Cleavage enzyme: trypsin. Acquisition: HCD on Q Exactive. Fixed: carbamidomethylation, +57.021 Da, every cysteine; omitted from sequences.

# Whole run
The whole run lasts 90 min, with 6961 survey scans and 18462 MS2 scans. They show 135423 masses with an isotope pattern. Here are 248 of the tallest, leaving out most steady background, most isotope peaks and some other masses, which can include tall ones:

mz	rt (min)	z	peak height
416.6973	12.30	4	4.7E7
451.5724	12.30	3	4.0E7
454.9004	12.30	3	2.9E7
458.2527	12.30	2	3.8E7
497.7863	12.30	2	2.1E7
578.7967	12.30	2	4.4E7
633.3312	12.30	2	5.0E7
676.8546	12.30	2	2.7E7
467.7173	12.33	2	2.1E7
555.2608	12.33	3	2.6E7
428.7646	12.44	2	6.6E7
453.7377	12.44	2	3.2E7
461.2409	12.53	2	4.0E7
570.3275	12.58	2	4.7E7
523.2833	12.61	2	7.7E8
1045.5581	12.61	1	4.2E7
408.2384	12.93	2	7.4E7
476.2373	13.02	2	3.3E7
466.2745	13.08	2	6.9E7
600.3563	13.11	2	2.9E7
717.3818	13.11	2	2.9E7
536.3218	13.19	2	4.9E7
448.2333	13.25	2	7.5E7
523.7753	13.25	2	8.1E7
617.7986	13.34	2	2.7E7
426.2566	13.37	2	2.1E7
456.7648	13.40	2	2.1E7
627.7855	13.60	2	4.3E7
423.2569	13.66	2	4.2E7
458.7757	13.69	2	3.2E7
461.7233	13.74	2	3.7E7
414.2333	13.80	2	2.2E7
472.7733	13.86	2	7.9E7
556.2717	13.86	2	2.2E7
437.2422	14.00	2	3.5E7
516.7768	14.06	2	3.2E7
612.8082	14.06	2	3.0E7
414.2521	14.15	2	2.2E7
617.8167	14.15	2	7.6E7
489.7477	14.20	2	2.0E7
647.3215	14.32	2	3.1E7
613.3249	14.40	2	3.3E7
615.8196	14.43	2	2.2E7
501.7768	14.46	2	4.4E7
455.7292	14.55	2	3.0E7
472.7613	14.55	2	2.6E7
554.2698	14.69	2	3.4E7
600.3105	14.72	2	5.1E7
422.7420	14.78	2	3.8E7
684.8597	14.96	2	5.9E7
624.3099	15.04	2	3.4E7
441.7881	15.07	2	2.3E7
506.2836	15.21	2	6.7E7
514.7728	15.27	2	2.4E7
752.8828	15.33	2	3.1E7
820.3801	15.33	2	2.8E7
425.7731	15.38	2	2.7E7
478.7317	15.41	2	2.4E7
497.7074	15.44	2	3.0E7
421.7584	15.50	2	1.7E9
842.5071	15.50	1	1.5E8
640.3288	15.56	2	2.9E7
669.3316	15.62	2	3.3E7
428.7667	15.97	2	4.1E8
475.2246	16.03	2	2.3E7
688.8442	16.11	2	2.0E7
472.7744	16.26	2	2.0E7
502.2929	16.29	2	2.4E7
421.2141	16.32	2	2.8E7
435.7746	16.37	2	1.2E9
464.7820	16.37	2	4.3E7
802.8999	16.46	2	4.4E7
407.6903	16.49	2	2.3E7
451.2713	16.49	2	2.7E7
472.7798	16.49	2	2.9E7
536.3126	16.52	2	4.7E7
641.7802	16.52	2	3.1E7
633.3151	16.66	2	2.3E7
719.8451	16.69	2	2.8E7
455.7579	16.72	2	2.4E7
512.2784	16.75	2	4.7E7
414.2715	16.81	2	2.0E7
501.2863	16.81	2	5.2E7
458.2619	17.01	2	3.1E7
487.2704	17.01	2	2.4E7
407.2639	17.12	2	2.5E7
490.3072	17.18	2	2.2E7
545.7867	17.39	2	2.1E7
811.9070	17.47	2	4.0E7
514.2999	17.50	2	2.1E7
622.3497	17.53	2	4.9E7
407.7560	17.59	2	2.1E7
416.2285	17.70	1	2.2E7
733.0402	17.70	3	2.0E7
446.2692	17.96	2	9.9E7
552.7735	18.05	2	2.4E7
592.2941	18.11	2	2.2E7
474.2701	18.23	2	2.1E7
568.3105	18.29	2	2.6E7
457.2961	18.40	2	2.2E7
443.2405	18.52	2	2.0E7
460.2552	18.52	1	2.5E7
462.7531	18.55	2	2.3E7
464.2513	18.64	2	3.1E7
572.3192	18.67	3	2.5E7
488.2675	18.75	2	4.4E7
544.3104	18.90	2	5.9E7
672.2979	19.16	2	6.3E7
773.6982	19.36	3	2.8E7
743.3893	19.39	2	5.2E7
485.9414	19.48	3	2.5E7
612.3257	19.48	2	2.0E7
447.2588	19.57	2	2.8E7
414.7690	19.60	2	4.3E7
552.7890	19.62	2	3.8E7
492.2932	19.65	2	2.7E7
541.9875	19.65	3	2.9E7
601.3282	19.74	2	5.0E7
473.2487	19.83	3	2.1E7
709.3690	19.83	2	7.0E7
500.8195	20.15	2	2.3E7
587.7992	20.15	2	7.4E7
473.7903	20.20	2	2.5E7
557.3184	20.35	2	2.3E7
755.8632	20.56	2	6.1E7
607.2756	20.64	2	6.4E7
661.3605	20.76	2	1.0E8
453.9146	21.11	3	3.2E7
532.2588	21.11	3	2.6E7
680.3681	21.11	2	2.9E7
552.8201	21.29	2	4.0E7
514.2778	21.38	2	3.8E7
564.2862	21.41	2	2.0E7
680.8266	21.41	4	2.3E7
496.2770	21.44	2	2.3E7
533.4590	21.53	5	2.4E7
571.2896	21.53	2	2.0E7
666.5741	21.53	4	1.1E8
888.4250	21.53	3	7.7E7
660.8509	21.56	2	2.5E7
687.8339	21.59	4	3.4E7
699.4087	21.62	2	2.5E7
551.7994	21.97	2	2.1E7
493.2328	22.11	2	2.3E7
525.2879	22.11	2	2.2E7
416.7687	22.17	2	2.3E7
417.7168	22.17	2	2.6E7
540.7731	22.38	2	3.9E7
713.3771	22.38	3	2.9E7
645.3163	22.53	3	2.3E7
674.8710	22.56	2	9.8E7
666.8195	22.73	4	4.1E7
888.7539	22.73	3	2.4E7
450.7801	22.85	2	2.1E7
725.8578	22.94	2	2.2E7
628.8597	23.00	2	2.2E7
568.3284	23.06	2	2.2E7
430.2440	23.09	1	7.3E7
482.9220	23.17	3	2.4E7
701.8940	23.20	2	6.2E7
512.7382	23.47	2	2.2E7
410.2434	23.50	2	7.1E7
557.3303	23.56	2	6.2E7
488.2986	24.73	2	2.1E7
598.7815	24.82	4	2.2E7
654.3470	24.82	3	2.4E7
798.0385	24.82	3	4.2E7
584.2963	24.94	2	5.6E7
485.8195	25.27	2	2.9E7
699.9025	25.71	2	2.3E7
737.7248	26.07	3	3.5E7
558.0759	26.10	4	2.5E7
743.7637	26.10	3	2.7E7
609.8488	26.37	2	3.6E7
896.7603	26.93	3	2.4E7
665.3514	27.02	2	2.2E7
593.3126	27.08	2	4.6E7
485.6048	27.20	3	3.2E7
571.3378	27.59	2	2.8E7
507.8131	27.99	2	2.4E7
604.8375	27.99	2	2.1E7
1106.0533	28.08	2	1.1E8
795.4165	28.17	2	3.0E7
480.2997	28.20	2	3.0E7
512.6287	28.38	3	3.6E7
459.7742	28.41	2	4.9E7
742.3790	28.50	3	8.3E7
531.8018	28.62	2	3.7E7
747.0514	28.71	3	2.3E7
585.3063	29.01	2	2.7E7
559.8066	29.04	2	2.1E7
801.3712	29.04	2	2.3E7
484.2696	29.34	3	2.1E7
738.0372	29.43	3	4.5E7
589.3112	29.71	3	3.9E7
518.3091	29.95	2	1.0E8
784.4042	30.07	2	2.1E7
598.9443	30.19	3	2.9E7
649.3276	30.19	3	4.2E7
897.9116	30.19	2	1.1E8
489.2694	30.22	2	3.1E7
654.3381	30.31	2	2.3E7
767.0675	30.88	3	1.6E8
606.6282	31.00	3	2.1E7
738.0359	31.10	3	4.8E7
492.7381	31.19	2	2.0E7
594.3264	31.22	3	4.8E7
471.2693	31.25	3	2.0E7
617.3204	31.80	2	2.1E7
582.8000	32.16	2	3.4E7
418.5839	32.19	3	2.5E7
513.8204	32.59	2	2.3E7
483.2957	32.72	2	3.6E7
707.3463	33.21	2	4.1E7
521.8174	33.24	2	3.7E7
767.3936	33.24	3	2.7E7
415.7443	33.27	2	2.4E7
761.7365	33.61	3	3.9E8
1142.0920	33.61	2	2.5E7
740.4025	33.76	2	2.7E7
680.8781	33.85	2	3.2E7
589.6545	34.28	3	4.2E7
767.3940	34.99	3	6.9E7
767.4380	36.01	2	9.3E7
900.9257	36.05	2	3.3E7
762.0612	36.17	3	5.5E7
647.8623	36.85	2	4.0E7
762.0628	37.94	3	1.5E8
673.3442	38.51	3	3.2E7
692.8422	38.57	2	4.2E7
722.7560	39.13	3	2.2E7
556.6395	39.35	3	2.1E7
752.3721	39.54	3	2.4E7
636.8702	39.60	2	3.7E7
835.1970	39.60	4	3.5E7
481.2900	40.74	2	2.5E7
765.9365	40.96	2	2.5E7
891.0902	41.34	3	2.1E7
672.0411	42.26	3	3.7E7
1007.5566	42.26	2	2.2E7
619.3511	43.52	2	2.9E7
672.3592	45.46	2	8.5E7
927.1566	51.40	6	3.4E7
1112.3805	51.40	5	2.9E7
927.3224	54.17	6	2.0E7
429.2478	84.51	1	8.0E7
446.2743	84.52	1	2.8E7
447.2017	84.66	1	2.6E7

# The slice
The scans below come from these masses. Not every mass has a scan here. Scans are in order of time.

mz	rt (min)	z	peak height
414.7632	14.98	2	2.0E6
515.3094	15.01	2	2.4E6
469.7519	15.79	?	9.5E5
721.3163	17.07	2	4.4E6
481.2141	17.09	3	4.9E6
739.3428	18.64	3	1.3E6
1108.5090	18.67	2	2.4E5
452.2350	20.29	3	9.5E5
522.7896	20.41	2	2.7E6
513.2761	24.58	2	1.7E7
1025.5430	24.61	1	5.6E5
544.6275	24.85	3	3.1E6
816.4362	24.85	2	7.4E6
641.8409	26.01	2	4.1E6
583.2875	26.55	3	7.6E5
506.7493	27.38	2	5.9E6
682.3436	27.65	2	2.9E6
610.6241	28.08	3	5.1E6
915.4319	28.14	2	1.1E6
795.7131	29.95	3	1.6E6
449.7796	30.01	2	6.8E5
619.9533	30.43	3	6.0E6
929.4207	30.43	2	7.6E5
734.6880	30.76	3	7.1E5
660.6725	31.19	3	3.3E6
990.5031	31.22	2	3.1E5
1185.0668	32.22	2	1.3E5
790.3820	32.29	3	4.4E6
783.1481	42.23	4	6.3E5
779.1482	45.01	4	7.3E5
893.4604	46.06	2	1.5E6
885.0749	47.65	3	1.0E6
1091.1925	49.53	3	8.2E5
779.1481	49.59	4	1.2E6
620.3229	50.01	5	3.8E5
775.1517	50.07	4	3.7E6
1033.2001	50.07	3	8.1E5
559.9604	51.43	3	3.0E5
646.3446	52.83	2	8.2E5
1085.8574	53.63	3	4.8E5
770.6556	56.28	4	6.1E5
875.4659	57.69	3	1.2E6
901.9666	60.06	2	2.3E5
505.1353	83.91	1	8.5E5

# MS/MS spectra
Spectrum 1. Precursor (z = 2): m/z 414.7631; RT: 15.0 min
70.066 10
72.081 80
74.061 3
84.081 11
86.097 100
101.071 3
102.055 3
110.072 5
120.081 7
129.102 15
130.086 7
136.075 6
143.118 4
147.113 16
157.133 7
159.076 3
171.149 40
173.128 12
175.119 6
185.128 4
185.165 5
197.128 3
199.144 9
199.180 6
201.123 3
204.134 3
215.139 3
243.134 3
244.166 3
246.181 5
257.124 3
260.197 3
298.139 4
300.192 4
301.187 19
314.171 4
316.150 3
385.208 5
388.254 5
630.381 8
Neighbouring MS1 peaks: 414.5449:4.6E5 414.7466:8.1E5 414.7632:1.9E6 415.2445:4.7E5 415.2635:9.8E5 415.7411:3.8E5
Peak assignments: y(1) at 147.113, y(2) at 246.181, y(4) at 388.254, y(6) at 630.381, b(2) at 199.144, y(1)-H2O at 129.102, y(1)-NH3 at 130.086, y(3)-NH3 at 300.192, a(2) at 171.149, int. LE-CO at 215.139, int. LE at 243.134, int. LEA at 314.171, int. LEAA at 385.208, immonium V at 72.081, immonium K-NH3 at 84.081, immonium L/I at 86.097, immonium E at 102.055
Possible identities: {"VVLEAAVK": 0.65, "anything else": 0.35}

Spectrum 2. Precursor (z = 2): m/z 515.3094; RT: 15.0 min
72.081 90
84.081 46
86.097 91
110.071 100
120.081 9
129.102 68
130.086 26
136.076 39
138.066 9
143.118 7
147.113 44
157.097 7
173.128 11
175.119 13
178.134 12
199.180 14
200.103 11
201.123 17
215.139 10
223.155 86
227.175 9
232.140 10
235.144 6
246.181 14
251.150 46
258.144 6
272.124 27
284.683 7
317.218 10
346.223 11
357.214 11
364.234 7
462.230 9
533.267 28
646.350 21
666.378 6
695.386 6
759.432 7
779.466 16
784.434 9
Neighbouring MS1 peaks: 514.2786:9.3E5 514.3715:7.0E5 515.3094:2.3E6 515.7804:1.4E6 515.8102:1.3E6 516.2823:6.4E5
Peak assignments: y(1) at 147.113, y(5) at 666.378, y(6) at 779.466, b(2) at 251.150, b(3) at 364.234, y(1)-H2O at 129.102, y(1)-NH3 at 130.086, y(3)-H2O at 357.214, b(3)-H2O at 346.223, a(2) at 223.155, int. IL-CO at 199.180, int. IL at 227.175, immonium K-NH3 at 84.081, immonium L/I at 86.097, immonium H at 110.071, immonium Y at 136.076
Possible identities: {"HILYKLDK": 0.30, "anything else": 0.70}

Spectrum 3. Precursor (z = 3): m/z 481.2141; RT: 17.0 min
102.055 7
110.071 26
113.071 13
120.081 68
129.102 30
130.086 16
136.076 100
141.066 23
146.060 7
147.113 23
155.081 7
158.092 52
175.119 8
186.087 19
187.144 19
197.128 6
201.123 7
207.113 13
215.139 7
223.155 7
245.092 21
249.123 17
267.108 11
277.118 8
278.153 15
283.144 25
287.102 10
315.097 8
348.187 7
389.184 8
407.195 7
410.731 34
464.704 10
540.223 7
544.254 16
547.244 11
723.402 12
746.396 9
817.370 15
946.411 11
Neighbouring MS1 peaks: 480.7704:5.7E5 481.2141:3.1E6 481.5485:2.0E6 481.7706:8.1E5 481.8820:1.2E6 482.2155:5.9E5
Peak assignments: y(1) at 147.113, y(2) at 278.153, y(3) at 407.195, y(4) at 544.254, y(6) at 817.370, y(7) at 946.411, y(8)^2 at 547.244, b(2) at 186.087, y(1)-H2O at 129.102, y(1)-NH3 at 130.086, y(3)-H2O at 389.184, y(7)-H2O^2 at 464.704, a(2) at 158.092, int. FE-CO at 249.123, int. HE at 267.108, int. FE at 277.118, int. ECIH at 540.223, immonium E at 102.055, immonium H at 110.071, immonium F at 120.081, immonium Y at 136.076
Possible identities: {"NAYFECIHEMK": 0.99}

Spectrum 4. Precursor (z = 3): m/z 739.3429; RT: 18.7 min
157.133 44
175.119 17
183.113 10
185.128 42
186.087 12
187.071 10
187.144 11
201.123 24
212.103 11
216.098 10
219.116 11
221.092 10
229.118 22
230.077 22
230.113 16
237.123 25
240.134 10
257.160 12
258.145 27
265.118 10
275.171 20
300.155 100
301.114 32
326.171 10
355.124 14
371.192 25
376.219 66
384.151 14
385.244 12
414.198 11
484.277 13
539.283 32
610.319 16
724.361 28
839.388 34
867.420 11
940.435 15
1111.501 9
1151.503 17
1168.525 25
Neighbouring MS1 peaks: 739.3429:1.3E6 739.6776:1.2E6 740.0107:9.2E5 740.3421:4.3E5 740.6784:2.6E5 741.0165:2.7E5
Peak assignments: y(2) at 275.171, y(3) at 376.219, y(4) at 539.283, y(5) at 610.319, y(6) at 724.361, y(7) at 839.388, y(8) at 940.435, y(10) at 1111.501, y(11) at 1168.525, b(2) at 185.128, b(3) at 300.155, b(5) at 484.277, y(2)-H2O at 257.160, y(2)-NH3 at 258.145, y(11)-NH3 at 1151.503, b(9)-H2O at 867.420, a(2) at 157.133, int. AN at 186.087, int. AD at 187.071, int. DL-CO at 201.123, int. TQ-H2O at 212.103, int. NT at 216.098, int. YG at 221.092, int. DL at 229.118, int. ND at 230.077, int. TQ at 230.113, int. TY-CO at 237.123, int. TY at 265.118, int. AND at 301.114, int. ADLA at 371.192, int. DLAN at 414.198
Possible identities: {"IADLANDATYGGNTDNAYTQK": 0.99}

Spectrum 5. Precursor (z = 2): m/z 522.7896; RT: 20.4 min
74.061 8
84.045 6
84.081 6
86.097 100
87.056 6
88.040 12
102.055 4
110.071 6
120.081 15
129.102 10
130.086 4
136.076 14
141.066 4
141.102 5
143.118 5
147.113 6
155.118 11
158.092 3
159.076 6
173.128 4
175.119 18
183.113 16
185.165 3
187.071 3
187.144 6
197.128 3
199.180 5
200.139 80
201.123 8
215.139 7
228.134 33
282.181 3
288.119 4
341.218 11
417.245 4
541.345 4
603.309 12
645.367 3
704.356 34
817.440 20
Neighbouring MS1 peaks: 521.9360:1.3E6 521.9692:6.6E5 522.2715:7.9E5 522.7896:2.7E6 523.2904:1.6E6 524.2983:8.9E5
Peak assignments: y(1) at 175.119, y(3) at 417.245, y(5) at 603.309, y(6) at 704.356, y(7) at 817.440, b(2) at 228.134, b(3) at 341.218, y(1)-NH3 at 158.092, a(1) at 87.056, a(2) at 200.139, int. TG-H2O at 141.066, int. TG at 159.076, int. GE at 187.071, int. IT-CO at 187.144, int. IT-H2O at 197.128, int. IT at 215.139, int. TGE at 288.119, immonium T at 74.061, immonium E-H2O at 84.045, immonium L/I at 86.097, immonium E at 102.055
Possible identities: {"NLITGELER": 0.98}

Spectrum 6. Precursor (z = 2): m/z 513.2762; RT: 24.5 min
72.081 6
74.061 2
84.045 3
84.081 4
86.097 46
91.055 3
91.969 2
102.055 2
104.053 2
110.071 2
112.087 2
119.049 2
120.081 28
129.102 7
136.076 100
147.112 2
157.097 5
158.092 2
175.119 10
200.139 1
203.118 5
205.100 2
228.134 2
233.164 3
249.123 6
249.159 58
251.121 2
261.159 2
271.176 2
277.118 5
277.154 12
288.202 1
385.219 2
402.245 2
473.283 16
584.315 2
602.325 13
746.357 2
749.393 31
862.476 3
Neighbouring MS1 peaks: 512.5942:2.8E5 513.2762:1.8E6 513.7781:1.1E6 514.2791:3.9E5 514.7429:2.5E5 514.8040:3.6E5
Peak assignments: y(1) at 175.119, y(2) at 288.202, y(3) at 402.245, y(4) at 473.283, y(5) at 602.325, y(6) at 749.393, y(7) at 862.476, b(2) at 277.154, y(1)-NH3 at 158.092, y(2)-NH3 at 271.176, y(3)-NH3 at 385.219, y(5)-H2O at 584.315, a(2) at 249.159, int. NL-CO at 200.139, int. NL at 228.134, int. LF-CO at 233.164, int. FE-CO at 249.123, int. LF at 261.159, int. FE at 277.118, immonium E-H2O at 84.045, immonium L/I at 86.097, immonium E at 102.055, immonium R-NH3 at 112.087, immonium F at 120.081, immonium Y at 136.076
Possible identities: {"YLFEANLR": 0.99}

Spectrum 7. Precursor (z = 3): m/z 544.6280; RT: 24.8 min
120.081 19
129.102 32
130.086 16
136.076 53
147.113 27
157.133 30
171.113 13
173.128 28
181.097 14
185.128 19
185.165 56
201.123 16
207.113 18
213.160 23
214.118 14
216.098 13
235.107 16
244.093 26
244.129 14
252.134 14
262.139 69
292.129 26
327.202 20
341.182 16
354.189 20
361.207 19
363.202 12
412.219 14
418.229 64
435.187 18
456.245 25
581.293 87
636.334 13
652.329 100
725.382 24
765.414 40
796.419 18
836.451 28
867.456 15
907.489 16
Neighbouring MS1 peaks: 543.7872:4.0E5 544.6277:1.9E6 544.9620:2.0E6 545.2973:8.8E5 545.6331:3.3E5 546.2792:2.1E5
Peak assignments: y(1) at 147.113, y(2) at 262.139, y(3) at 361.207, y(4) at 418.229, y(5) at 581.293, y(6) at 652.329, y(7) at 765.414, y(8) at 836.451, y(9) at 907.489, b(2) at 213.160, b(3) at 327.202, b(4) at 456.245, b(7) at 725.382, b(8) at 796.419, b(9) at 867.456, y(1)-H2O at 129.102, y(1)-NH3 at 130.086, y(2)-H2O at 244.129, b(6)-H2O at 636.334, a(2) at 185.165, int. AL-CO at 157.133, int. AL at 185.128, int. AY-CO at 207.113, int. VN at 214.118, int. NE-CO at 216.098, int. AY at 235.107, int. NE at 244.093, int. AYG at 292.129, int. PTAA at 341.182, int. PTAAA at 412.219, int. YGVD at 435.187, immonium Y at 136.076
Possible identities: {"IVNEPTAAALAYGVDK": 0.99}

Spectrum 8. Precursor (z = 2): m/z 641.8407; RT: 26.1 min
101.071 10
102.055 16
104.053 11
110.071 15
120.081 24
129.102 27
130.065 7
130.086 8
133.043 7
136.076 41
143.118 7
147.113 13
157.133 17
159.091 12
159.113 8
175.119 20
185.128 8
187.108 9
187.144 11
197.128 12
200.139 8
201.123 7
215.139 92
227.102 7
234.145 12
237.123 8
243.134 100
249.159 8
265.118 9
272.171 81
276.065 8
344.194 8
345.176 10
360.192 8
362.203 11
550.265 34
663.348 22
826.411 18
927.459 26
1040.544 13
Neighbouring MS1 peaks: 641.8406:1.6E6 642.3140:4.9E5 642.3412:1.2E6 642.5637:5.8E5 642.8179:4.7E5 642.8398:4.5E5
Peak assignments: y(1) at 147.113, y(2) at 234.145, y(3) at 362.203, y(5) at 550.265, y(6) at 663.348, y(7) at 826.411, y(8) at 927.459, y(9) at 1040.544, b(2) at 243.134, y(1)-H2O at 129.102, y(1)-NH3 at 130.086, y(3)-H2O at 344.194, y(3)-NH3 at 345.176, a(2) at 215.139, int. TY-CO at 237.123, int. TY at 265.118, immonium Q at 101.071, immonium E at 102.055, immonium M at 104.053, immonium Y at 136.076
Possible identities: {"LEITYIGMQSK": 0.99}

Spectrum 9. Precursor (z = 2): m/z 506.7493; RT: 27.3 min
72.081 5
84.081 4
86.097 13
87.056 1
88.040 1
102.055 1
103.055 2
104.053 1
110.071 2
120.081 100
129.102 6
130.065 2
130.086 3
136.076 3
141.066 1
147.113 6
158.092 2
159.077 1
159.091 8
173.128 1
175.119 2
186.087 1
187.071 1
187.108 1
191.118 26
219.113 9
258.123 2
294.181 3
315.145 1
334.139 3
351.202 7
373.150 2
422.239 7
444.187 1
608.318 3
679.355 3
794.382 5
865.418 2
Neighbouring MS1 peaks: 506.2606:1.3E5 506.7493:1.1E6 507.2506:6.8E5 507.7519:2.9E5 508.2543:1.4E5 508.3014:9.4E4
Peak assignments: y(1) at 147.113, y(2) at 294.181, y(3) at 351.202, y(4) at 422.239, y(5) at 608.318, y(6) at 679.355, y(7) at 794.382, y(8) at 865.418, b(2) at 219.113, b(3) at 334.139, y(1)-H2O at 129.102, y(1)-NH3 at 130.086, a(2) at 191.118, int. AD-CO at 159.077, int. AD at 187.071, int. AW at 258.123, int. WAG at 315.145, int. DAW at 373.150, int. ADAW at 444.187, immonium K-NH3 at 84.081, immonium D at 88.040, immonium F at 120.081, immonium W at 159.091
Possible identities: {"FADAWAGFK": 0.99}

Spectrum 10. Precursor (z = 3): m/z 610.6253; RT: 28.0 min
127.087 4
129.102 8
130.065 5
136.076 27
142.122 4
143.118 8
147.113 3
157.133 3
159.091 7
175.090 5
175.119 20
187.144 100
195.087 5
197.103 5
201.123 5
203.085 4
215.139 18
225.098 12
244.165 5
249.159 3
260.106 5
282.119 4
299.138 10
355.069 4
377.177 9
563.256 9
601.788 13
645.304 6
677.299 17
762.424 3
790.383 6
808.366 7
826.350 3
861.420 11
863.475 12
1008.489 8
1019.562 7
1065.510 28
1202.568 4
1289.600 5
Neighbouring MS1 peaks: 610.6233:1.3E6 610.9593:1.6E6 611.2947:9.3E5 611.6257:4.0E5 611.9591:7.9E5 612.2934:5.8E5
Peak assignments: y(1) at 175.119, y(3) at 377.177, y(4) at 563.256, y(5) at 677.299, y(6) at 790.383, y(7) at 861.420, y(8) at 1008.489, y(9) at 1065.510, y(10) at 1202.568, y(10)^2 at 601.788, y(11) at 1289.600, y(11)^2 at 645.304, y(13)^2 at 808.366, b(2) at 215.139, a(2) at 187.144, int. HG at 195.087, int. SH-CO at 197.103, int. SH at 225.098, int. SHG at 282.119, immonium Y at 136.076, immonium W at 159.091
Possible identities: {"TLYYSHGFAINWSDR": 0.99}

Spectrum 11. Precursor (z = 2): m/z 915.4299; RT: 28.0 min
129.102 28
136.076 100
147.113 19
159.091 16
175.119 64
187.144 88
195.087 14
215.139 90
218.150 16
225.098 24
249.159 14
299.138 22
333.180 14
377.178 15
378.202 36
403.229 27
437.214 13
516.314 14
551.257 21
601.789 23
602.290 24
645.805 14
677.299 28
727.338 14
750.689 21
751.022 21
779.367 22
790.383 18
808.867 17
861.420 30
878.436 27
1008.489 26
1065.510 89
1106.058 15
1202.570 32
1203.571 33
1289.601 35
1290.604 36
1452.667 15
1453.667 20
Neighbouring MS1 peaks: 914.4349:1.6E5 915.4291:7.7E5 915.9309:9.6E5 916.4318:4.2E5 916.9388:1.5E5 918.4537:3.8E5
Same neutral mass as scan 10, at another charge and at about the same time. The peaks in common include that scan's y(5), y(6), y(7), y(8), y(9), y(10), y(10)^2 and y(11).
Peak assignments: y(1) at 175.119, y(3) at 377.178, y(5) at 677.299, y(6) at 790.383, y(7) at 861.420, y(8) at 1008.489, y(9) at 1065.510, y(10) at 1202.570, y(10)^2 at 601.789, y(11) at 1289.601, y(12) at 1452.667, b(2) at 215.139, b(3) at 378.202, a(2) at 187.144, int. HG at 195.087, int. SH at 225.098, immonium Y at 136.076, immonium W at 159.091, y(10)^2 M+1 at 602.290, y(10) M+1 at 1203.571, y(11) M+1 at 1290.604, y(12) M+1 at 1453.667
Possible identities: {"TLYYSHGFAINWSDR": 0.90}

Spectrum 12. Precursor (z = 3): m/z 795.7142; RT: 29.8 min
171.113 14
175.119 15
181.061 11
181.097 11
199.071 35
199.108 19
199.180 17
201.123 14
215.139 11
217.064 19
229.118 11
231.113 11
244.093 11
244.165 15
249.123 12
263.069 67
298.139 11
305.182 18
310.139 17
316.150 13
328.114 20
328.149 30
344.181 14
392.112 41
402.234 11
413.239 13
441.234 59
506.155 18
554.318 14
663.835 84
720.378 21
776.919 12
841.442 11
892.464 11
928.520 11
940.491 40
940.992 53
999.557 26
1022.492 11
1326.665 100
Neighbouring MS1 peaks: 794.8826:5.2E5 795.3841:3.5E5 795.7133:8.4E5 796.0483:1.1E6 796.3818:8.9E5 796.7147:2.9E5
Peak assignments: y(3) at 305.182, y(12) at 1326.665, y(12)^2 at 663.835, y(13)^2 at 720.378, y(14)^2 at 776.919, y(15)^2 at 841.442, y(17)^2 at 940.491, b(2) at 263.069, b(3) at 392.112, b(4) at 506.155, b(2)-CH4SO at 199.071, b(3)-CH4SO at 328.114, int. PT-CO at 171.113, int. PT-H2O at 181.097, int. PT at 199.108, int. EN at 244.093, int. PTE-H2O at 310.139, int. PTE at 328.149, int. TEL at 344.181, int. PTEL at 441.234, int. PTELI at 554.318, y(17)^2 M+1 at 940.992
Possible identities: {"M[+15.9949]DENPTELIPEELRNPGEGTK": 0.90}

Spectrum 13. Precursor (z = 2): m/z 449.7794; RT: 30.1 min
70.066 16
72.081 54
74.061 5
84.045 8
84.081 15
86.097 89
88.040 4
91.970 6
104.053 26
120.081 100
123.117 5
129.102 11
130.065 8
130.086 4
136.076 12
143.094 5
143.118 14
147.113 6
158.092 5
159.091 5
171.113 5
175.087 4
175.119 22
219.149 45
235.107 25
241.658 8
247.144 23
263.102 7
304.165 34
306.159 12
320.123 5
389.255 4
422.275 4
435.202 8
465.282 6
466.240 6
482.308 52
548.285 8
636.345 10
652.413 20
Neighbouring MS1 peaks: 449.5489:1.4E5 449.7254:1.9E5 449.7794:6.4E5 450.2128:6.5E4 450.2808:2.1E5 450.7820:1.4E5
Peak assignments: y(1) at 175.119, y(4) at 482.308, y(4)^2 at 241.658, y(6) at 652.413, b(2) at 247.144, b(3) at 304.165, y(1)-NH3 at 158.092, y(4)-NH3 at 465.282, a(2) at 219.149, int. GI-CO at 143.118, int. GI at 171.113, immonium P at 70.066, immonium V at 72.081, immonium L/I at 86.097, immonium F at 120.081
Possible identities: {"VFGIPPLR": 0.50, "anything else": 0.50}

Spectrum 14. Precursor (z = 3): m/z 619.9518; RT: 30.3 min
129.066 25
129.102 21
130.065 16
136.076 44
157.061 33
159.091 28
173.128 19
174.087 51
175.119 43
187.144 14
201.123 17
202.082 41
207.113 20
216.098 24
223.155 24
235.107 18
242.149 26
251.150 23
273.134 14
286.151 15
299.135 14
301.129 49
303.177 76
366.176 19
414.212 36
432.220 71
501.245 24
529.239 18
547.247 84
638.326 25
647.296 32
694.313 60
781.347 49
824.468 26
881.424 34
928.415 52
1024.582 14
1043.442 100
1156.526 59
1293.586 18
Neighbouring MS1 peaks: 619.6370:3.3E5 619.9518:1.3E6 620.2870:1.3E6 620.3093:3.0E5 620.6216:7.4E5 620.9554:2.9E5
Peak assignments: y(1) at 175.119, y(2) at 303.177, y(3) at 432.220, y(4) at 547.247, y(5) at 694.313, y(6) at 781.347, y(7) at 928.415, y(8) at 1043.442, y(9) at 1156.526, y(10) at 1293.586, y(10)^2 at 647.296, b(2) at 202.082, y(2)-NH3 at 286.151, y(3)-H2O at 414.212, y(4)-H2O at 529.239, a(2) at 174.087, int. SL-CO at 173.128, int. SL at 201.123, int. FS-CO at 207.113, int. HI-CO at 223.155, int. FS at 235.107, int. HI at 251.150, int. YH-CO at 273.134, int. YH at 301.129, int. HID at 366.176, int. SLYH at 501.245, immonium Y at 136.076
Possible identities: {"NSSLYHIDFSFDEQR": 0.99}

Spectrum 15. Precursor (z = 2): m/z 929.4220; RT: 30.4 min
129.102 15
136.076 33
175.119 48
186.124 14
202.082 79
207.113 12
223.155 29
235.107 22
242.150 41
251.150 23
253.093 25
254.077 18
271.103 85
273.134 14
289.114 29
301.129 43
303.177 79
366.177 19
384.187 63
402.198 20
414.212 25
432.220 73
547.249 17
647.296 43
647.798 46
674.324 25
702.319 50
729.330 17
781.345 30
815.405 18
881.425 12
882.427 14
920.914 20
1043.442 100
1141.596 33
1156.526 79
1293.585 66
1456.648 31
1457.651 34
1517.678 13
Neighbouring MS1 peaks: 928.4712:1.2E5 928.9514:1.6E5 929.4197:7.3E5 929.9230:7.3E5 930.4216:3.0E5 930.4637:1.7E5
Same neutral mass as scan 14, at another charge and at about the same time. Recurring here: scan 14's y(2), y(3), y(4), y(6), y(8), y(9), y(10) and y(10)^2.
Peak assignments: y(1) at 175.119, y(2) at 303.177, y(3) at 432.220, y(4) at 547.249, y(6) at 781.345, y(8) at 1043.442, y(9) at 1156.526, y(10) at 1293.585, y(10)^2 at 647.296, y(11) at 1456.648, b(2) at 202.082, b(3) at 289.114, b(4) at 402.198, b(6) at 702.319, b(7) at 815.405, y(3)-H2O at 414.212, b(3)-H2O at 271.103, b(4)-H2O at 384.187, a(6) at 674.324, parent-NH3^2 at 920.914, int. FS-CO at 207.113, int. HI-CO at 223.155, int. FS at 235.107, int. HI at 251.150, int. YH-CO at 273.134, int. YH at 301.129, int. HID at 366.177, immonium Y at 136.076, y(10)^2 M+1 at 647.798, y(11) M+1 at 1457.651
Possible identities: {"NSSLYHIDFSFDEQR": 0.99}

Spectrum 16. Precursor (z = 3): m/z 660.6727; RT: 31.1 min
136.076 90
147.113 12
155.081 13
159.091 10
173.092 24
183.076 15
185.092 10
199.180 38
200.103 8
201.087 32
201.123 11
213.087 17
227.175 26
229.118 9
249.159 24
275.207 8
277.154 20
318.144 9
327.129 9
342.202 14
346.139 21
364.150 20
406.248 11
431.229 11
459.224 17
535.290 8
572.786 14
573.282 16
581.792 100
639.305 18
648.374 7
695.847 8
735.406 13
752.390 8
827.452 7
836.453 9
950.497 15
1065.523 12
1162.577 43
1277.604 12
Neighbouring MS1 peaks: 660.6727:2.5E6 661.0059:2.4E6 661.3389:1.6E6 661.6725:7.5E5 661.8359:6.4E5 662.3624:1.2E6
Peak assignments: y(1) at 147.113, y(2) at 275.207, y(3) at 406.248, y(4) at 535.290, y(5) at 648.374, y(6) at 735.406, y(7) at 836.453, y(8) at 950.497, y(9) at 1065.523, y(10) at 1162.577, y(10)^2 at 581.792, y(11) at 1277.604, y(11)^2 at 639.305, y(12)^2 at 695.847, y(13)^2 at 752.390, b(2) at 201.087, b(3) at 364.150, y(10)-H2O^2 at 572.786, y(10)-NH3^2 at 573.282, b(2)-H2O at 183.076, b(3)-H2O at 346.139, b(4)-H2O at 459.224, a(2) at 173.092, int. DP-CO at 185.092, int. LL-CO at 199.180, int. SL at 201.123, int. DP at 213.087, int. LL at 227.175, int. LD at 229.118, int. YL-CO at 249.159, int. YL at 277.154, int. PDN at 327.129, int. LLD at 342.202, immonium Y at 136.076
Possible identities: {"EAYLLLDPDNTSLEMKK": 0.99}

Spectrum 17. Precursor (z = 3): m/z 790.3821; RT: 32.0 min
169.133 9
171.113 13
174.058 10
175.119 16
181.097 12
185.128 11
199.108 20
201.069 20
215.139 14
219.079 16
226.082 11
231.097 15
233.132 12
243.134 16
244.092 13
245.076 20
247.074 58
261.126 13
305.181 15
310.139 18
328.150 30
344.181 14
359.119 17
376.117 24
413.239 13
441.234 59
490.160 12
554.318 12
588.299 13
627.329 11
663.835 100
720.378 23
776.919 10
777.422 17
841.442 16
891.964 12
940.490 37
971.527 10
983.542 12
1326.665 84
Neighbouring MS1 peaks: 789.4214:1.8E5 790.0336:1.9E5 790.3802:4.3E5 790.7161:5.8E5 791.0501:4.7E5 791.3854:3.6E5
Compared with scan 12, this peptide measures about 16.00 Da lighter. Shared peaks include that scan's y(3), y(12), y(12)^2, y(13)^2, y(14)^2, y(15)^2 and y(17)^2. Shifted by that mass: scan 12's b(2) to 247.074, b(3) to 376.117, b(4) to 490.160.
Peak assignments: y(3) at 305.181, y(6) at 588.299, y(9) at 971.527, y(12) at 1326.665, y(12)^2 at 663.835, y(13)^2 at 720.378, y(14)^2 at 776.919, y(15)^2 at 841.442, y(16)^2 at 891.964, y(17)^2 at 940.490, b(2) at 247.074, b(3) at 376.117, b(4) at 490.160, a(2) at 219.079, int. PT-CO at 171.113, int. PT-H2O at 181.097, int. PT at 199.108, int. EL-CO at 215.139, int. EN-H2O at 226.082, int. TE at 231.097, int. EL at 243.134, int. EN at 244.092, int. DE at 245.076, int. PTE-H2O at 310.139, int. PTE at 328.150, int. TEL at 344.181, int. DEN at 359.119, int. PTEL at 441.234, int. PTELI at 554.318, y(14)^2 M+1 at 777.422
Possible identities: {"MDENPTELIPEELRNPGEGTK": 0.99}

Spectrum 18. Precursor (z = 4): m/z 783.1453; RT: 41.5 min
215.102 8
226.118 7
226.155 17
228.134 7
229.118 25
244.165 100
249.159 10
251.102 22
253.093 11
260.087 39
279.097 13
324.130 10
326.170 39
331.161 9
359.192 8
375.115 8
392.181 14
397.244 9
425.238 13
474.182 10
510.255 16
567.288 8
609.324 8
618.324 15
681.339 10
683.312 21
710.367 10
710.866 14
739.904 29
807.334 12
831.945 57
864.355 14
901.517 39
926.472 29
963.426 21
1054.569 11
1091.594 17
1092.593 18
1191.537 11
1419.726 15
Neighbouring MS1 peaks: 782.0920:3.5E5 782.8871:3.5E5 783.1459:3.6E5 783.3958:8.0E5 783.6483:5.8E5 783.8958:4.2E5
Peak assignments: y(2) at 244.165, y(3) at 359.192, y(5) at 567.288, y(8) at 926.472, y(9) at 1054.569, y(13)^2 at 739.904, y(15)^2 at 831.945, b(7) at 807.334, b(8) at 864.355, b(9) at 963.426, b(11) at 1191.537, y(2)-H2O at 226.155, int. AHD at 324.130, int. PLD at 326.170, int. IDY at 392.181, int. PLDV at 425.238, int. PSPLD at 510.255, int. PSPLDV at 609.324, int. PYVAHD at 683.312
Possible identities: {"GVQM[+15.9949]M[+15.9949]LDGVIDYLPSPLDVKPYVAHDPK": 0.90}

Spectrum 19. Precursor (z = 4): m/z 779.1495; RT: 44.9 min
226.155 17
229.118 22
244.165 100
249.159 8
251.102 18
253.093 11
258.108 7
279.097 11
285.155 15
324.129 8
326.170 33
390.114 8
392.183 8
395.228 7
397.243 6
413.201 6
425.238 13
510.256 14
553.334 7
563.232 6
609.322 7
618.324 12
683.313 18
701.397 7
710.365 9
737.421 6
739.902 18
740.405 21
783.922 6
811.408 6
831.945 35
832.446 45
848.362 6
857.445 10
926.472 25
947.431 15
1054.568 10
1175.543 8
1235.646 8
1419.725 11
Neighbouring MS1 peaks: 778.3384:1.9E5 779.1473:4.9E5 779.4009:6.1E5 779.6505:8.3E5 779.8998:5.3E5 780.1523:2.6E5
Compared with scan 18, the neutral mass is about 15.98 Da lighter. The peaks in common include that scan's y(2), y(8), y(9), y(13)^2 and y(15)^2. Moved by the same mass: scan 18's b(8) to 848.362, b(9) to 947.431, b(11) to 1175.543.
Peak assignments: y(2) at 244.165, y(8) at 926.472, y(9) at 1054.568, y(13)^2 at 739.902, y(15)^2 at 831.945, b(3) at 285.155, b(5) at 563.232, b(8) at 848.362, b(9) at 947.431, b(11) at 1175.543, y(2)-H2O at 226.155, y(7)-H2O at 811.408, int. AHD at 324.129, int. PLD at 326.170, int. IDY at 392.183, int. LPSP at 395.228, int. SPLD at 413.201, int. PLDV at 425.238, int. PSPLD at 510.256, int. PLDVK at 553.334, int. PSPLDV at 609.322, int. PYVAHD at 683.313, y(13)^2 M+1 at 740.405, y(15)^2 M+1 at 832.446
Possible identities: {"GVQMM[+15.9949]LDGVIDYLPSPLDVKPYVAHDPK": 0.55, "GVQM[+15.9949]MLDGVIDYLPSPLDVKPYVAHDPK": 0.35}
Positional isomers that this scan does not fully resolve.

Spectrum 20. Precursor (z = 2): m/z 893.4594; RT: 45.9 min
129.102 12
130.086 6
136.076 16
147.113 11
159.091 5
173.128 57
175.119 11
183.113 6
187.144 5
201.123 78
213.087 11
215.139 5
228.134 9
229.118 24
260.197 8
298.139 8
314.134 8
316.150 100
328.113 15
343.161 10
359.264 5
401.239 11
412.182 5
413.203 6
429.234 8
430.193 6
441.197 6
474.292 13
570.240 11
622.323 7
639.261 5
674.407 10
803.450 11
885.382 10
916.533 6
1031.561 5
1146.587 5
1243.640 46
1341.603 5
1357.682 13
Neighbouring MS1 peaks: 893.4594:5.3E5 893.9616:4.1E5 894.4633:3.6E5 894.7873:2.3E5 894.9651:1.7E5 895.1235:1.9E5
Peak assignments: y(1) at 147.113, y(2) at 260.197, y(3) at 359.264, y(4) at 474.292, y(6) at 674.407, y(7) at 803.450, y(8) at 916.533, y(9) at 1031.561, y(10) at 1146.587, y(11) at 1243.640, y(11)^2 at 622.323, y(12) at 1357.682, b(2) at 201.123, b(3) at 316.150, b(4) at 429.234, y(1)-H2O at 129.102, y(1)-NH3 at 130.086, b(2)-H2O at 183.113, b(3)-H2O at 298.139, a(2) at 173.128, a(4) at 401.239, int. PD at 213.087, int. IN at 228.134, int. ID at 229.118, int. PDD at 328.113, int. DIN at 343.161, int. PDDI at 441.197, int. PDDIE at 570.240
Possible identities: {"SIDINPDDIESIDVLK": 0.99}

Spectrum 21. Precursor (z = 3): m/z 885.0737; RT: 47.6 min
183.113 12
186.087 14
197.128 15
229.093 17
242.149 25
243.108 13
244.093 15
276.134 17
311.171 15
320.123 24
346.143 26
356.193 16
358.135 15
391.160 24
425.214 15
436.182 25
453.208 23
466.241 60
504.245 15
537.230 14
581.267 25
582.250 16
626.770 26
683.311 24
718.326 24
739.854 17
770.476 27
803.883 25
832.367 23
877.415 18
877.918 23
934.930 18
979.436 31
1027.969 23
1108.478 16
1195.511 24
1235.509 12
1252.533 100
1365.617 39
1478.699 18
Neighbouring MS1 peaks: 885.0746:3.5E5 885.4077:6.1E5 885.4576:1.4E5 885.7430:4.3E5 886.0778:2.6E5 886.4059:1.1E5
Peak assignments: y(3) at 466.241, y(4) at 581.267, y(5) at 718.326, y(6) at 832.367, y(7) at 979.436, y(8) at 1108.478, y(9) at 1195.511, y(10) at 1252.533, y(10)^2 at 626.770, y(11) at 1365.617, y(11)^2 at 683.311, y(12) at 1478.699, y(12)^2 at 739.854, y(14)^2 at 803.883, y(15)^2 at 877.415, y(16)^2 at 934.930, y(17)^2 at 1027.969, b(3) at 242.149, b(4) at 356.193, y(10)-NH3 at 1235.509, b(5)-NH3 at 453.208, b(6)-NH3 at 582.250, int. AN at 186.087, int. NN at 229.093, int. GAN at 243.108, int. NE at 244.093, int. FGA at 276.134, int. DFG at 320.123, int. NNE at 358.135, int. EFN at 391.160, y(15)^2 M+1 at 877.918
Possible identities: {"LGANNEWDFGALLGSEFNHDYQR": 0.99}

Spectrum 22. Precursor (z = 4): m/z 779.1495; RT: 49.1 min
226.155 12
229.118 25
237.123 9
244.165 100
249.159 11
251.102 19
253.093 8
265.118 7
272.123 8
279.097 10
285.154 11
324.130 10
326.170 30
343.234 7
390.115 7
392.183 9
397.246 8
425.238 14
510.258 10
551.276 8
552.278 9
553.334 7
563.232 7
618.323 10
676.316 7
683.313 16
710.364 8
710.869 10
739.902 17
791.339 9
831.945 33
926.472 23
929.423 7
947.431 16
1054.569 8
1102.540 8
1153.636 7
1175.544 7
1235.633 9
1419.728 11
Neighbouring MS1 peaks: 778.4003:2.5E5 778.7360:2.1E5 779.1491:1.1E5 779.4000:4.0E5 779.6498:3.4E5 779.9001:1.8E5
Peak assignments: y(2) at 244.165, y(8) at 926.472, y(9) at 1054.569, y(10) at 1153.636, y(13)^2 at 739.902, y(15)^2 at 831.945, b(3) at 285.154, b(5) at 563.232, b(6) at 676.316, b(7) at 791.339, b(9) at 947.431, b(11) at 1175.544, y(2)-H2O at 226.155, b(9)-H2O at 929.423, int. LD at 229.118, int. DY-CO at 251.102, int. HD at 253.093, int. DGV at 272.123, int. DY at 279.097, int. AHD at 324.130, int. PLD at 326.170, int. IDY at 392.183, int. PLDV at 425.238, int. PSPLD at 510.258, int. PLDVK at 553.334, int. PYVAHD at 683.313
Possible identities: {"GVQMM[+15.9949]LDGVIDYLPSPLDVKPYVAHDPK": 0.50, "GVQM[+15.9949]MLDGVIDYLPSPLDVKPYVAHDPK": 0.40}
Positional isomers that this scan does not fully resolve.

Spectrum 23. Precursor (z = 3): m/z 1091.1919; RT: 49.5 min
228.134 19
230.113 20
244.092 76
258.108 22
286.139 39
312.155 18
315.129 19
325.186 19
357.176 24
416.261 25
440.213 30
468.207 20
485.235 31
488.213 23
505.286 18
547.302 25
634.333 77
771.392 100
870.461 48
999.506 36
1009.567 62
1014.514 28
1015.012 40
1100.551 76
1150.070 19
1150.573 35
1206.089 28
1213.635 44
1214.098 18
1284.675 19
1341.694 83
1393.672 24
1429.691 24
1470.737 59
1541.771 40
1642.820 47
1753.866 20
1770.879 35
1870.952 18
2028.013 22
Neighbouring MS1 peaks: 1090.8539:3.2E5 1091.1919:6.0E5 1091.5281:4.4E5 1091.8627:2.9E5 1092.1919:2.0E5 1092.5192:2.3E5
Peak assignments: y(3) at 416.261, y(4) at 547.302, y(5) at 634.333, y(6) at 771.392, y(7) at 870.461, y(8) at 999.506, y(9) at 1100.551, y(10) at 1213.635, y(11) at 1284.675, y(12) at 1341.694, y(13) at 1470.737, y(14) at 1541.771, y(15) at 1642.820, y(16) at 1770.879, y(19) at 2028.013, y(19)^2 at 1014.514, y(22)^2 at 1150.070, y(23)^2 at 1214.098, y(27)^2 at 1393.672, b(3) at 286.139, b(5) at 485.235, y(16)-NH3 at 1753.866, b(5)-NH3 at 468.207, int. VQ at 228.134, int. QT at 230.113, int. DQ at 244.092, int. AEG at 258.108, int. DQA at 315.129, int. LDQ at 357.176, y(19)^2 M+1 at 1015.012, y(22)^2 M+1 at 1150.573
Possible identities: {"GLDQASSNAQDGVSAVQTAEGALTEVHSMLQR with an M+1 precursor": 0.90}

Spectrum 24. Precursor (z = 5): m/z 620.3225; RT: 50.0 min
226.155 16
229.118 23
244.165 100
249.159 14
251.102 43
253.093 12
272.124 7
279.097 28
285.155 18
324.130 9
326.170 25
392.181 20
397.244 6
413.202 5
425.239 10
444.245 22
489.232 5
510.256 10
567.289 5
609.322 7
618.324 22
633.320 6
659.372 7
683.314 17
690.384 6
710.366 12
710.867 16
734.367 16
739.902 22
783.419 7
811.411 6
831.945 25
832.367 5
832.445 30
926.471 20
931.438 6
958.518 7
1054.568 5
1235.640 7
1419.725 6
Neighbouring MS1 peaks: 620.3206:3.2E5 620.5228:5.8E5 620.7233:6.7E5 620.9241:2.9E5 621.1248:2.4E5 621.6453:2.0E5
Against scan 18, this peptide measures about 31.98 Da lighter. Shared peaks include scan 18's y(2), y(5), y(8), y(9), y(13)^2 and y(15)^2. Shifted by that mass: scan 18's b(8) to 832.367, b(9) to 931.438.
Peak assignments: y(2) at 244.165, y(5) at 567.289, y(8) at 926.471, y(9) at 1054.568, y(13)^2 at 739.902, y(14)^2 at 783.419, y(15)^2 at 831.945, b(3) at 285.155, b(8) at 832.367, b(9) at 931.438, y(2)-H2O at 226.155, y(7)-H2O at 811.411, int. DGV at 272.124, int. AHD at 324.130, int. PLD at 326.170, int. IDY at 392.181, int. SPLD at 413.202, int. PLDV at 425.239, int. DYLP at 489.232, int. PSPLD at 510.256, int. PSPLDV at 609.322, int. PYVAHD at 683.314, y(15)^2 M+1 at 832.445
Possible identities: {"GVQMMLDGVIDYLPSPLDVKPYVAHDPK": 0.90}

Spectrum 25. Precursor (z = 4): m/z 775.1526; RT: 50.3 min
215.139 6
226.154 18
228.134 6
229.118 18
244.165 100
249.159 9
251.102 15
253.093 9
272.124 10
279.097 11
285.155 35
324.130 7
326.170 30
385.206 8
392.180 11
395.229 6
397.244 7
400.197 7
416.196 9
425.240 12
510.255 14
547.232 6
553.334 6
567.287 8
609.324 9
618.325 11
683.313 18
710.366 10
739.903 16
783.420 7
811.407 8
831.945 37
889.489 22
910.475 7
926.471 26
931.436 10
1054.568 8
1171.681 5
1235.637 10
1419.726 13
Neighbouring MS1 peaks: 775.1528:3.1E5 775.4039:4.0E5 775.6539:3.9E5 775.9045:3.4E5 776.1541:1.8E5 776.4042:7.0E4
The same neutral mass as scan 24, at another charge and at about the same time. The peaks in common include that scan's b(9), y(2), y(5), y(8), y(9), y(13)^2, y(14)^2 and y(15)^2.
Peak assignments: y(2) at 244.165, y(5) at 567.287, y(8) at 926.471, y(9) at 1054.568, y(13)^2 at 739.903, y(14)^2 at 783.420, y(15)^2 at 831.945, b(3) at 285.155, b(4) at 416.196, b(5) at 547.232, b(9) at 931.436, y(2)-H2O at 226.154, y(7)-H2O at 811.407, int. VQ at 228.134, int. LD at 229.118, int. DY-CO at 251.102, int. HD at 253.093, int. DGV at 272.124, int. DY at 279.097, int. AHD at 324.130, int. PLD at 326.170, int. LDGV at 385.206, int. IDY at 392.180, int. LPSP at 395.229, int. PLDV at 425.240, int. PSPLD at 510.255, int. PLDVK at 553.334, int. PSPLDV at 609.324, int. PYVAHD at 683.313
Possible identities: {"GVQMMLDGVIDYLPSPLDVKPYVAHDPK": 0.90}

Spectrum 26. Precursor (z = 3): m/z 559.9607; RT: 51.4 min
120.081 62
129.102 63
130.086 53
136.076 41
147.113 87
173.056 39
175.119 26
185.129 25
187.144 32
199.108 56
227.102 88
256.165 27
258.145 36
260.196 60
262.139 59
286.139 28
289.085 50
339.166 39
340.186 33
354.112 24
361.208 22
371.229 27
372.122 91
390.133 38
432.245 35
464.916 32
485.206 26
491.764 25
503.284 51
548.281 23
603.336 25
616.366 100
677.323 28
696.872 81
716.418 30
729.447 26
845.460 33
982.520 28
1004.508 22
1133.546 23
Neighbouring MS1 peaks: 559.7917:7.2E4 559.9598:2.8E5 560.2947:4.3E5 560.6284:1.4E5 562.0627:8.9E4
Peak assignments: y(1) at 147.113, y(2) at 260.196, y(5) at 603.336, y(6) at 716.418, y(7) at 845.460, y(8) at 982.520, y(8)^2 at 491.764, y(12)^2 at 696.872, y(12)^3 at 464.916, b(2) at 173.056, b(3) at 286.139, y(1)-H2O at 129.102, y(1)-NH3 at 130.086, y(3)-H2O at 371.229, a(3) at 258.145, int. LPE at 340.186, int. PELAH at 548.281, int. PELAHE at 677.323
Possible identities: {"DGLPELAHEIVDELK": 0.99}

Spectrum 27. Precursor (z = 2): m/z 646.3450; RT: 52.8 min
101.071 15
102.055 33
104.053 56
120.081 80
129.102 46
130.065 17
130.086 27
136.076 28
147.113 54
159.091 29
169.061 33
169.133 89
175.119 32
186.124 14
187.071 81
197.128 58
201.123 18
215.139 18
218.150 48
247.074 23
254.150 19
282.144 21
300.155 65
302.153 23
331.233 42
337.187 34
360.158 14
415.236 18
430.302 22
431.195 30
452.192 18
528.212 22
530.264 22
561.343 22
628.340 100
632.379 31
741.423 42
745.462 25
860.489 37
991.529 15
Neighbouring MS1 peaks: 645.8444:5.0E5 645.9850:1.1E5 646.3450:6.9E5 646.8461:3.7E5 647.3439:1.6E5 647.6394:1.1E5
Peak assignments: y(1) at 147.113, y(2) at 218.150, y(3) at 331.233, y(4) at 430.302, y(5) at 561.343, y(6) at 632.379, y(7) at 745.462, y(8) at 860.489, y(9) at 991.529, b(2) at 187.071, b(3) at 300.155, b(4) at 431.195, y(1)-H2O at 129.102, y(1)-NH3 at 130.086, y(2)-NH3 at 201.123, b(2)-H2O at 169.061, b(3)-H2O at 282.144, b(5)-H2O at 528.212, a(1) at 102.055, int. MD at 247.074, int. GLM at 302.153, int. LMD at 360.158, int. LAMV at 415.236, immonium M at 104.053
Possible identities: {"EGLMDLAMVIAK with an M+1 precursor": 0.99}

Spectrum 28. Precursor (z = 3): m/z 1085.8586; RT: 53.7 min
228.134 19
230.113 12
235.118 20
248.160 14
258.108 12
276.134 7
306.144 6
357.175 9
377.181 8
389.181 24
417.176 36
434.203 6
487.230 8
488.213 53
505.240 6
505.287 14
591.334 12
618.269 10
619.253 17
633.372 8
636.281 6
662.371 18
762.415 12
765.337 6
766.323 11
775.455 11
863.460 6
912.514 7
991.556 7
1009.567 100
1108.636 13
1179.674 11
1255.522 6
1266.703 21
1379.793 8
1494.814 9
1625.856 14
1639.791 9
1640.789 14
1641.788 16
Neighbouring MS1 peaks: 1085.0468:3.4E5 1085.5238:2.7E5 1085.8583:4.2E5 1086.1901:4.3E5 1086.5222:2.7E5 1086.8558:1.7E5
Peak assignments: y(2) at 248.160, y(5) at 591.334, y(6) at 662.371, y(7) at 775.455, y(8) at 912.514, y(9) at 1009.567, y(9)^2 at 505.287, y(10) at 1108.636, y(11) at 1179.674, y(12) at 1266.703, y(13) at 1379.793, y(14) at 1494.814, y(15) at 1625.856, b(2) at 230.113, b(4) at 434.203, b(5) at 505.240, b(6) at 636.281, y(9)-H2O at 991.556, b(4)-NH3 at 417.176, b(5)-H2O at 487.230, b(5)-NH3 at 488.213, b(6)-H2O at 618.269, b(6)-NH3 at 619.253, b(7)-H2O at 765.337, b(7)-NH3 at 766.323, b(12)-H2O at 1255.522, int. VQ at 228.134, int. PH at 235.118, int. QE at 258.108, int. GFA at 276.134, int. TGF at 306.144, int. VQE at 357.175, int. TGFA at 377.181, int. PHLATL at 633.372
Possible identities: {"QTGFAMFCSGSVQEVMDLSAVPHLATLETK with an M+1 precursor": 0.99}

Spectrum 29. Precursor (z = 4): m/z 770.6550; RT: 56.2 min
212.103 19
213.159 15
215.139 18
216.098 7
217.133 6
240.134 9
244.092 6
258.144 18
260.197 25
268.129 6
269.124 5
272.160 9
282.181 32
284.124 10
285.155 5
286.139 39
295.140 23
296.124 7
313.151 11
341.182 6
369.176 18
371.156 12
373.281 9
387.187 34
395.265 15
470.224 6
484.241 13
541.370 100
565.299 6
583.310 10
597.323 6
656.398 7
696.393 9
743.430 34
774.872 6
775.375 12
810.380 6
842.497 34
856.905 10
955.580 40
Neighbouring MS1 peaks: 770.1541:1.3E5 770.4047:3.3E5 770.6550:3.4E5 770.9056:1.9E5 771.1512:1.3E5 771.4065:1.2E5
Peak assignments: no assignments
Possible identities: unknown

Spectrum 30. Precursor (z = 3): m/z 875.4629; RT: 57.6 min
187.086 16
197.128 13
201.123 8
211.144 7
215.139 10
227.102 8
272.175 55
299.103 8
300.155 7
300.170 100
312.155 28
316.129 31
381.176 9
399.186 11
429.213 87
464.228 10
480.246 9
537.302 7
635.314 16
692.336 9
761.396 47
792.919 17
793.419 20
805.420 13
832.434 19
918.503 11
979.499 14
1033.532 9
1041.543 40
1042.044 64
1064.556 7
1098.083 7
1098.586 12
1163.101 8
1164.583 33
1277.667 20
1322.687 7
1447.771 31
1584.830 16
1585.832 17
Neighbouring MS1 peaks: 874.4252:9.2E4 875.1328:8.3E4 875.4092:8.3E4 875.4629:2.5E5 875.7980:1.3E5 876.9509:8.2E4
Peak assignments: y(7) at 761.396, y(8) at 832.434, y(9) at 979.499, y(11) at 1164.583, y(12) at 1277.667, y(14) at 1447.771, y(15) at 1584.830, y(15)^2 at 792.919, y(20)^2 at 1041.543, y(21)^2 at 1098.083, b(2) at 300.170, b(3) at 429.213, a(2) at 272.175, int. PV at 197.128, int. IP at 211.144, int. PVD at 312.155, int. WE at 316.129, int. PVDS at 399.186, int. PVDSVH at 635.314, y(15)^2 M+1 at 793.419, y(20)^2 M+1 at 1042.044, y(21)^2 M+1 at 1098.586, y(15) M+1 at 1585.832
Possible identities: {"IWEIPVDSVHGLLGQFAPAIGM[+15.9949]TR with an M+1 precursor": 0.75, "IWEIPVDSVHGLLGQFAP[+15.9949]AIGMTR with an M+1 precursor": 0.10}
Positional isomers that this scan does not fully resolve.

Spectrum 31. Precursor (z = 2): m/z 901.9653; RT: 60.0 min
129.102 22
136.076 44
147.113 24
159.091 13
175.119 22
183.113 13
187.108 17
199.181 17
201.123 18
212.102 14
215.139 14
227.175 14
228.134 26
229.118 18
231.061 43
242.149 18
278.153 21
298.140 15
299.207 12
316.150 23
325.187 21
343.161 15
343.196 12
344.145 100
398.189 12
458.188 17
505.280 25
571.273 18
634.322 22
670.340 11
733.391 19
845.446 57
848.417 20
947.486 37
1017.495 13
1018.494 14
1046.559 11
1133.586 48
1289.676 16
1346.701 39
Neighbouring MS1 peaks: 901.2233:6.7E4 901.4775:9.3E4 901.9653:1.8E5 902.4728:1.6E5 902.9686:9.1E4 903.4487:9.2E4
Peak assignments: y(1) at 147.113, y(2) at 278.153, y(4) at 505.280, y(5) at 634.322, y(6) at 733.391, y(7) at 848.417, y(8) at 947.486, y(9) at 1046.559, y(10) at 1133.586, y(12) at 1289.676, y(13) at 1346.701, b(2) at 231.061, b(3) at 344.145, b(6) at 571.273, b(7) at 670.340, y(1)-H2O at 129.102, a(3) at 316.150, int. VS at 187.108, int. IL-CO at 199.181, int. DI-CO at 201.123, int. IL at 227.175, int. NL at 228.134, int. DI at 229.118, int. VEN at 343.161, int. GVSV at 343.196, int. DVEN at 458.188
Possible identities: {"DDILGGVSVVDVENLMK": 0.50, "DDLLGGVSVVDVENLMK": 0.50}
Mass alone cannot separate the I and L versions.

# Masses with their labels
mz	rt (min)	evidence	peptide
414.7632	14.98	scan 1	VVLEAAVK (uncertain)
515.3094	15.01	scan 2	HILYKLDK (only a guess)
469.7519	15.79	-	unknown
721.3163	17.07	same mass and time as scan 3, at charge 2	NAYFECIHEMK
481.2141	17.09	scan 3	NAYFECIHEMK
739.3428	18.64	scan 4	IADLANDATYGGNTDNAYTQK
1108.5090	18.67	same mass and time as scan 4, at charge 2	IADLANDATYGGNTDNAYTQK
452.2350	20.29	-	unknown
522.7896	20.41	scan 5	NLITGELER
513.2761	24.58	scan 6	YLFEANLR
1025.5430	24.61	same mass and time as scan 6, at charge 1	YLFEANLR
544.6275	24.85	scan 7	IVNEPTAAALAYGVDK
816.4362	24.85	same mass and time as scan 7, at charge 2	IVNEPTAAALAYGVDK
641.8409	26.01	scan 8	LEITYIGMQSK
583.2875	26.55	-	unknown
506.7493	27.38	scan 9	FADAWAGFK
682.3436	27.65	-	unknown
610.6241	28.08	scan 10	TLYYSHGFAINWSDR
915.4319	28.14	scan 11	TLYYSHGFAINWSDR
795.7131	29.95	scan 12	M[+15.9949]DENPTELIPEELRNPGEGTK
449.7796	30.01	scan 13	VFGIPPLR (only a guess)
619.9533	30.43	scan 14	NSSLYHIDFSFDEQR
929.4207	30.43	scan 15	NSSLYHIDFSFDEQR
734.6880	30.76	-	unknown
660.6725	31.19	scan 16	EAYLLLDPDNTSLEMKK
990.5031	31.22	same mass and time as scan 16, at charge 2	EAYLLLDPDNTSLEMKK
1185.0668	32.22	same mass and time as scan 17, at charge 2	MDENPTELIPEELRNPGEGTK
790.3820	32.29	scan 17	MDENPTELIPEELRNPGEGTK
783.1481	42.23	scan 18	GVQM[+15.9949]M[+15.9949]LDGVIDYLPSPLDVKPYVAHDPK
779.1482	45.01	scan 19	GVQMM[+15.9949]LDGVIDYLPSPLDVKPYVAHDPK (site uncertain)
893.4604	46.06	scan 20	SIDINPDDIESIDVLK
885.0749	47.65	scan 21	LGANNEWDFGALLGSEFNHDYQR
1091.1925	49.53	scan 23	GLDQASSNAQDGVSAVQTAEGALTEVHSMLQR with an M+1 precursor
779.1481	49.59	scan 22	GVQMM[+15.9949]LDGVIDYLPSPLDVKPYVAHDPK (site uncertain)
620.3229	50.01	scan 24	GVQMMLDGVIDYLPSPLDVKPYVAHDPK
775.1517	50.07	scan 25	GVQMMLDGVIDYLPSPLDVKPYVAHDPK
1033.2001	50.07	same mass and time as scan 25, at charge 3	GVQMMLDGVIDYLPSPLDVKPYVAHDPK
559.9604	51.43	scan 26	DGLPELAHEIVDELK
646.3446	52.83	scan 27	EGLMDLAMVIAK with an M+1 precursor
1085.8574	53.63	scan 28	QTGFAMFCSGSVQEVMDLSAVPHLATLETK with an M+1 precursor
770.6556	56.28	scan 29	unknown
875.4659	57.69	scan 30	IWEIPVDSVHGLLGQFAPAIGM[+15.9949]TR with an M+1 precursor (site uncertain)
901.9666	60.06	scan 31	DDILGGVSVVDVENLMK (I or L uncertain)
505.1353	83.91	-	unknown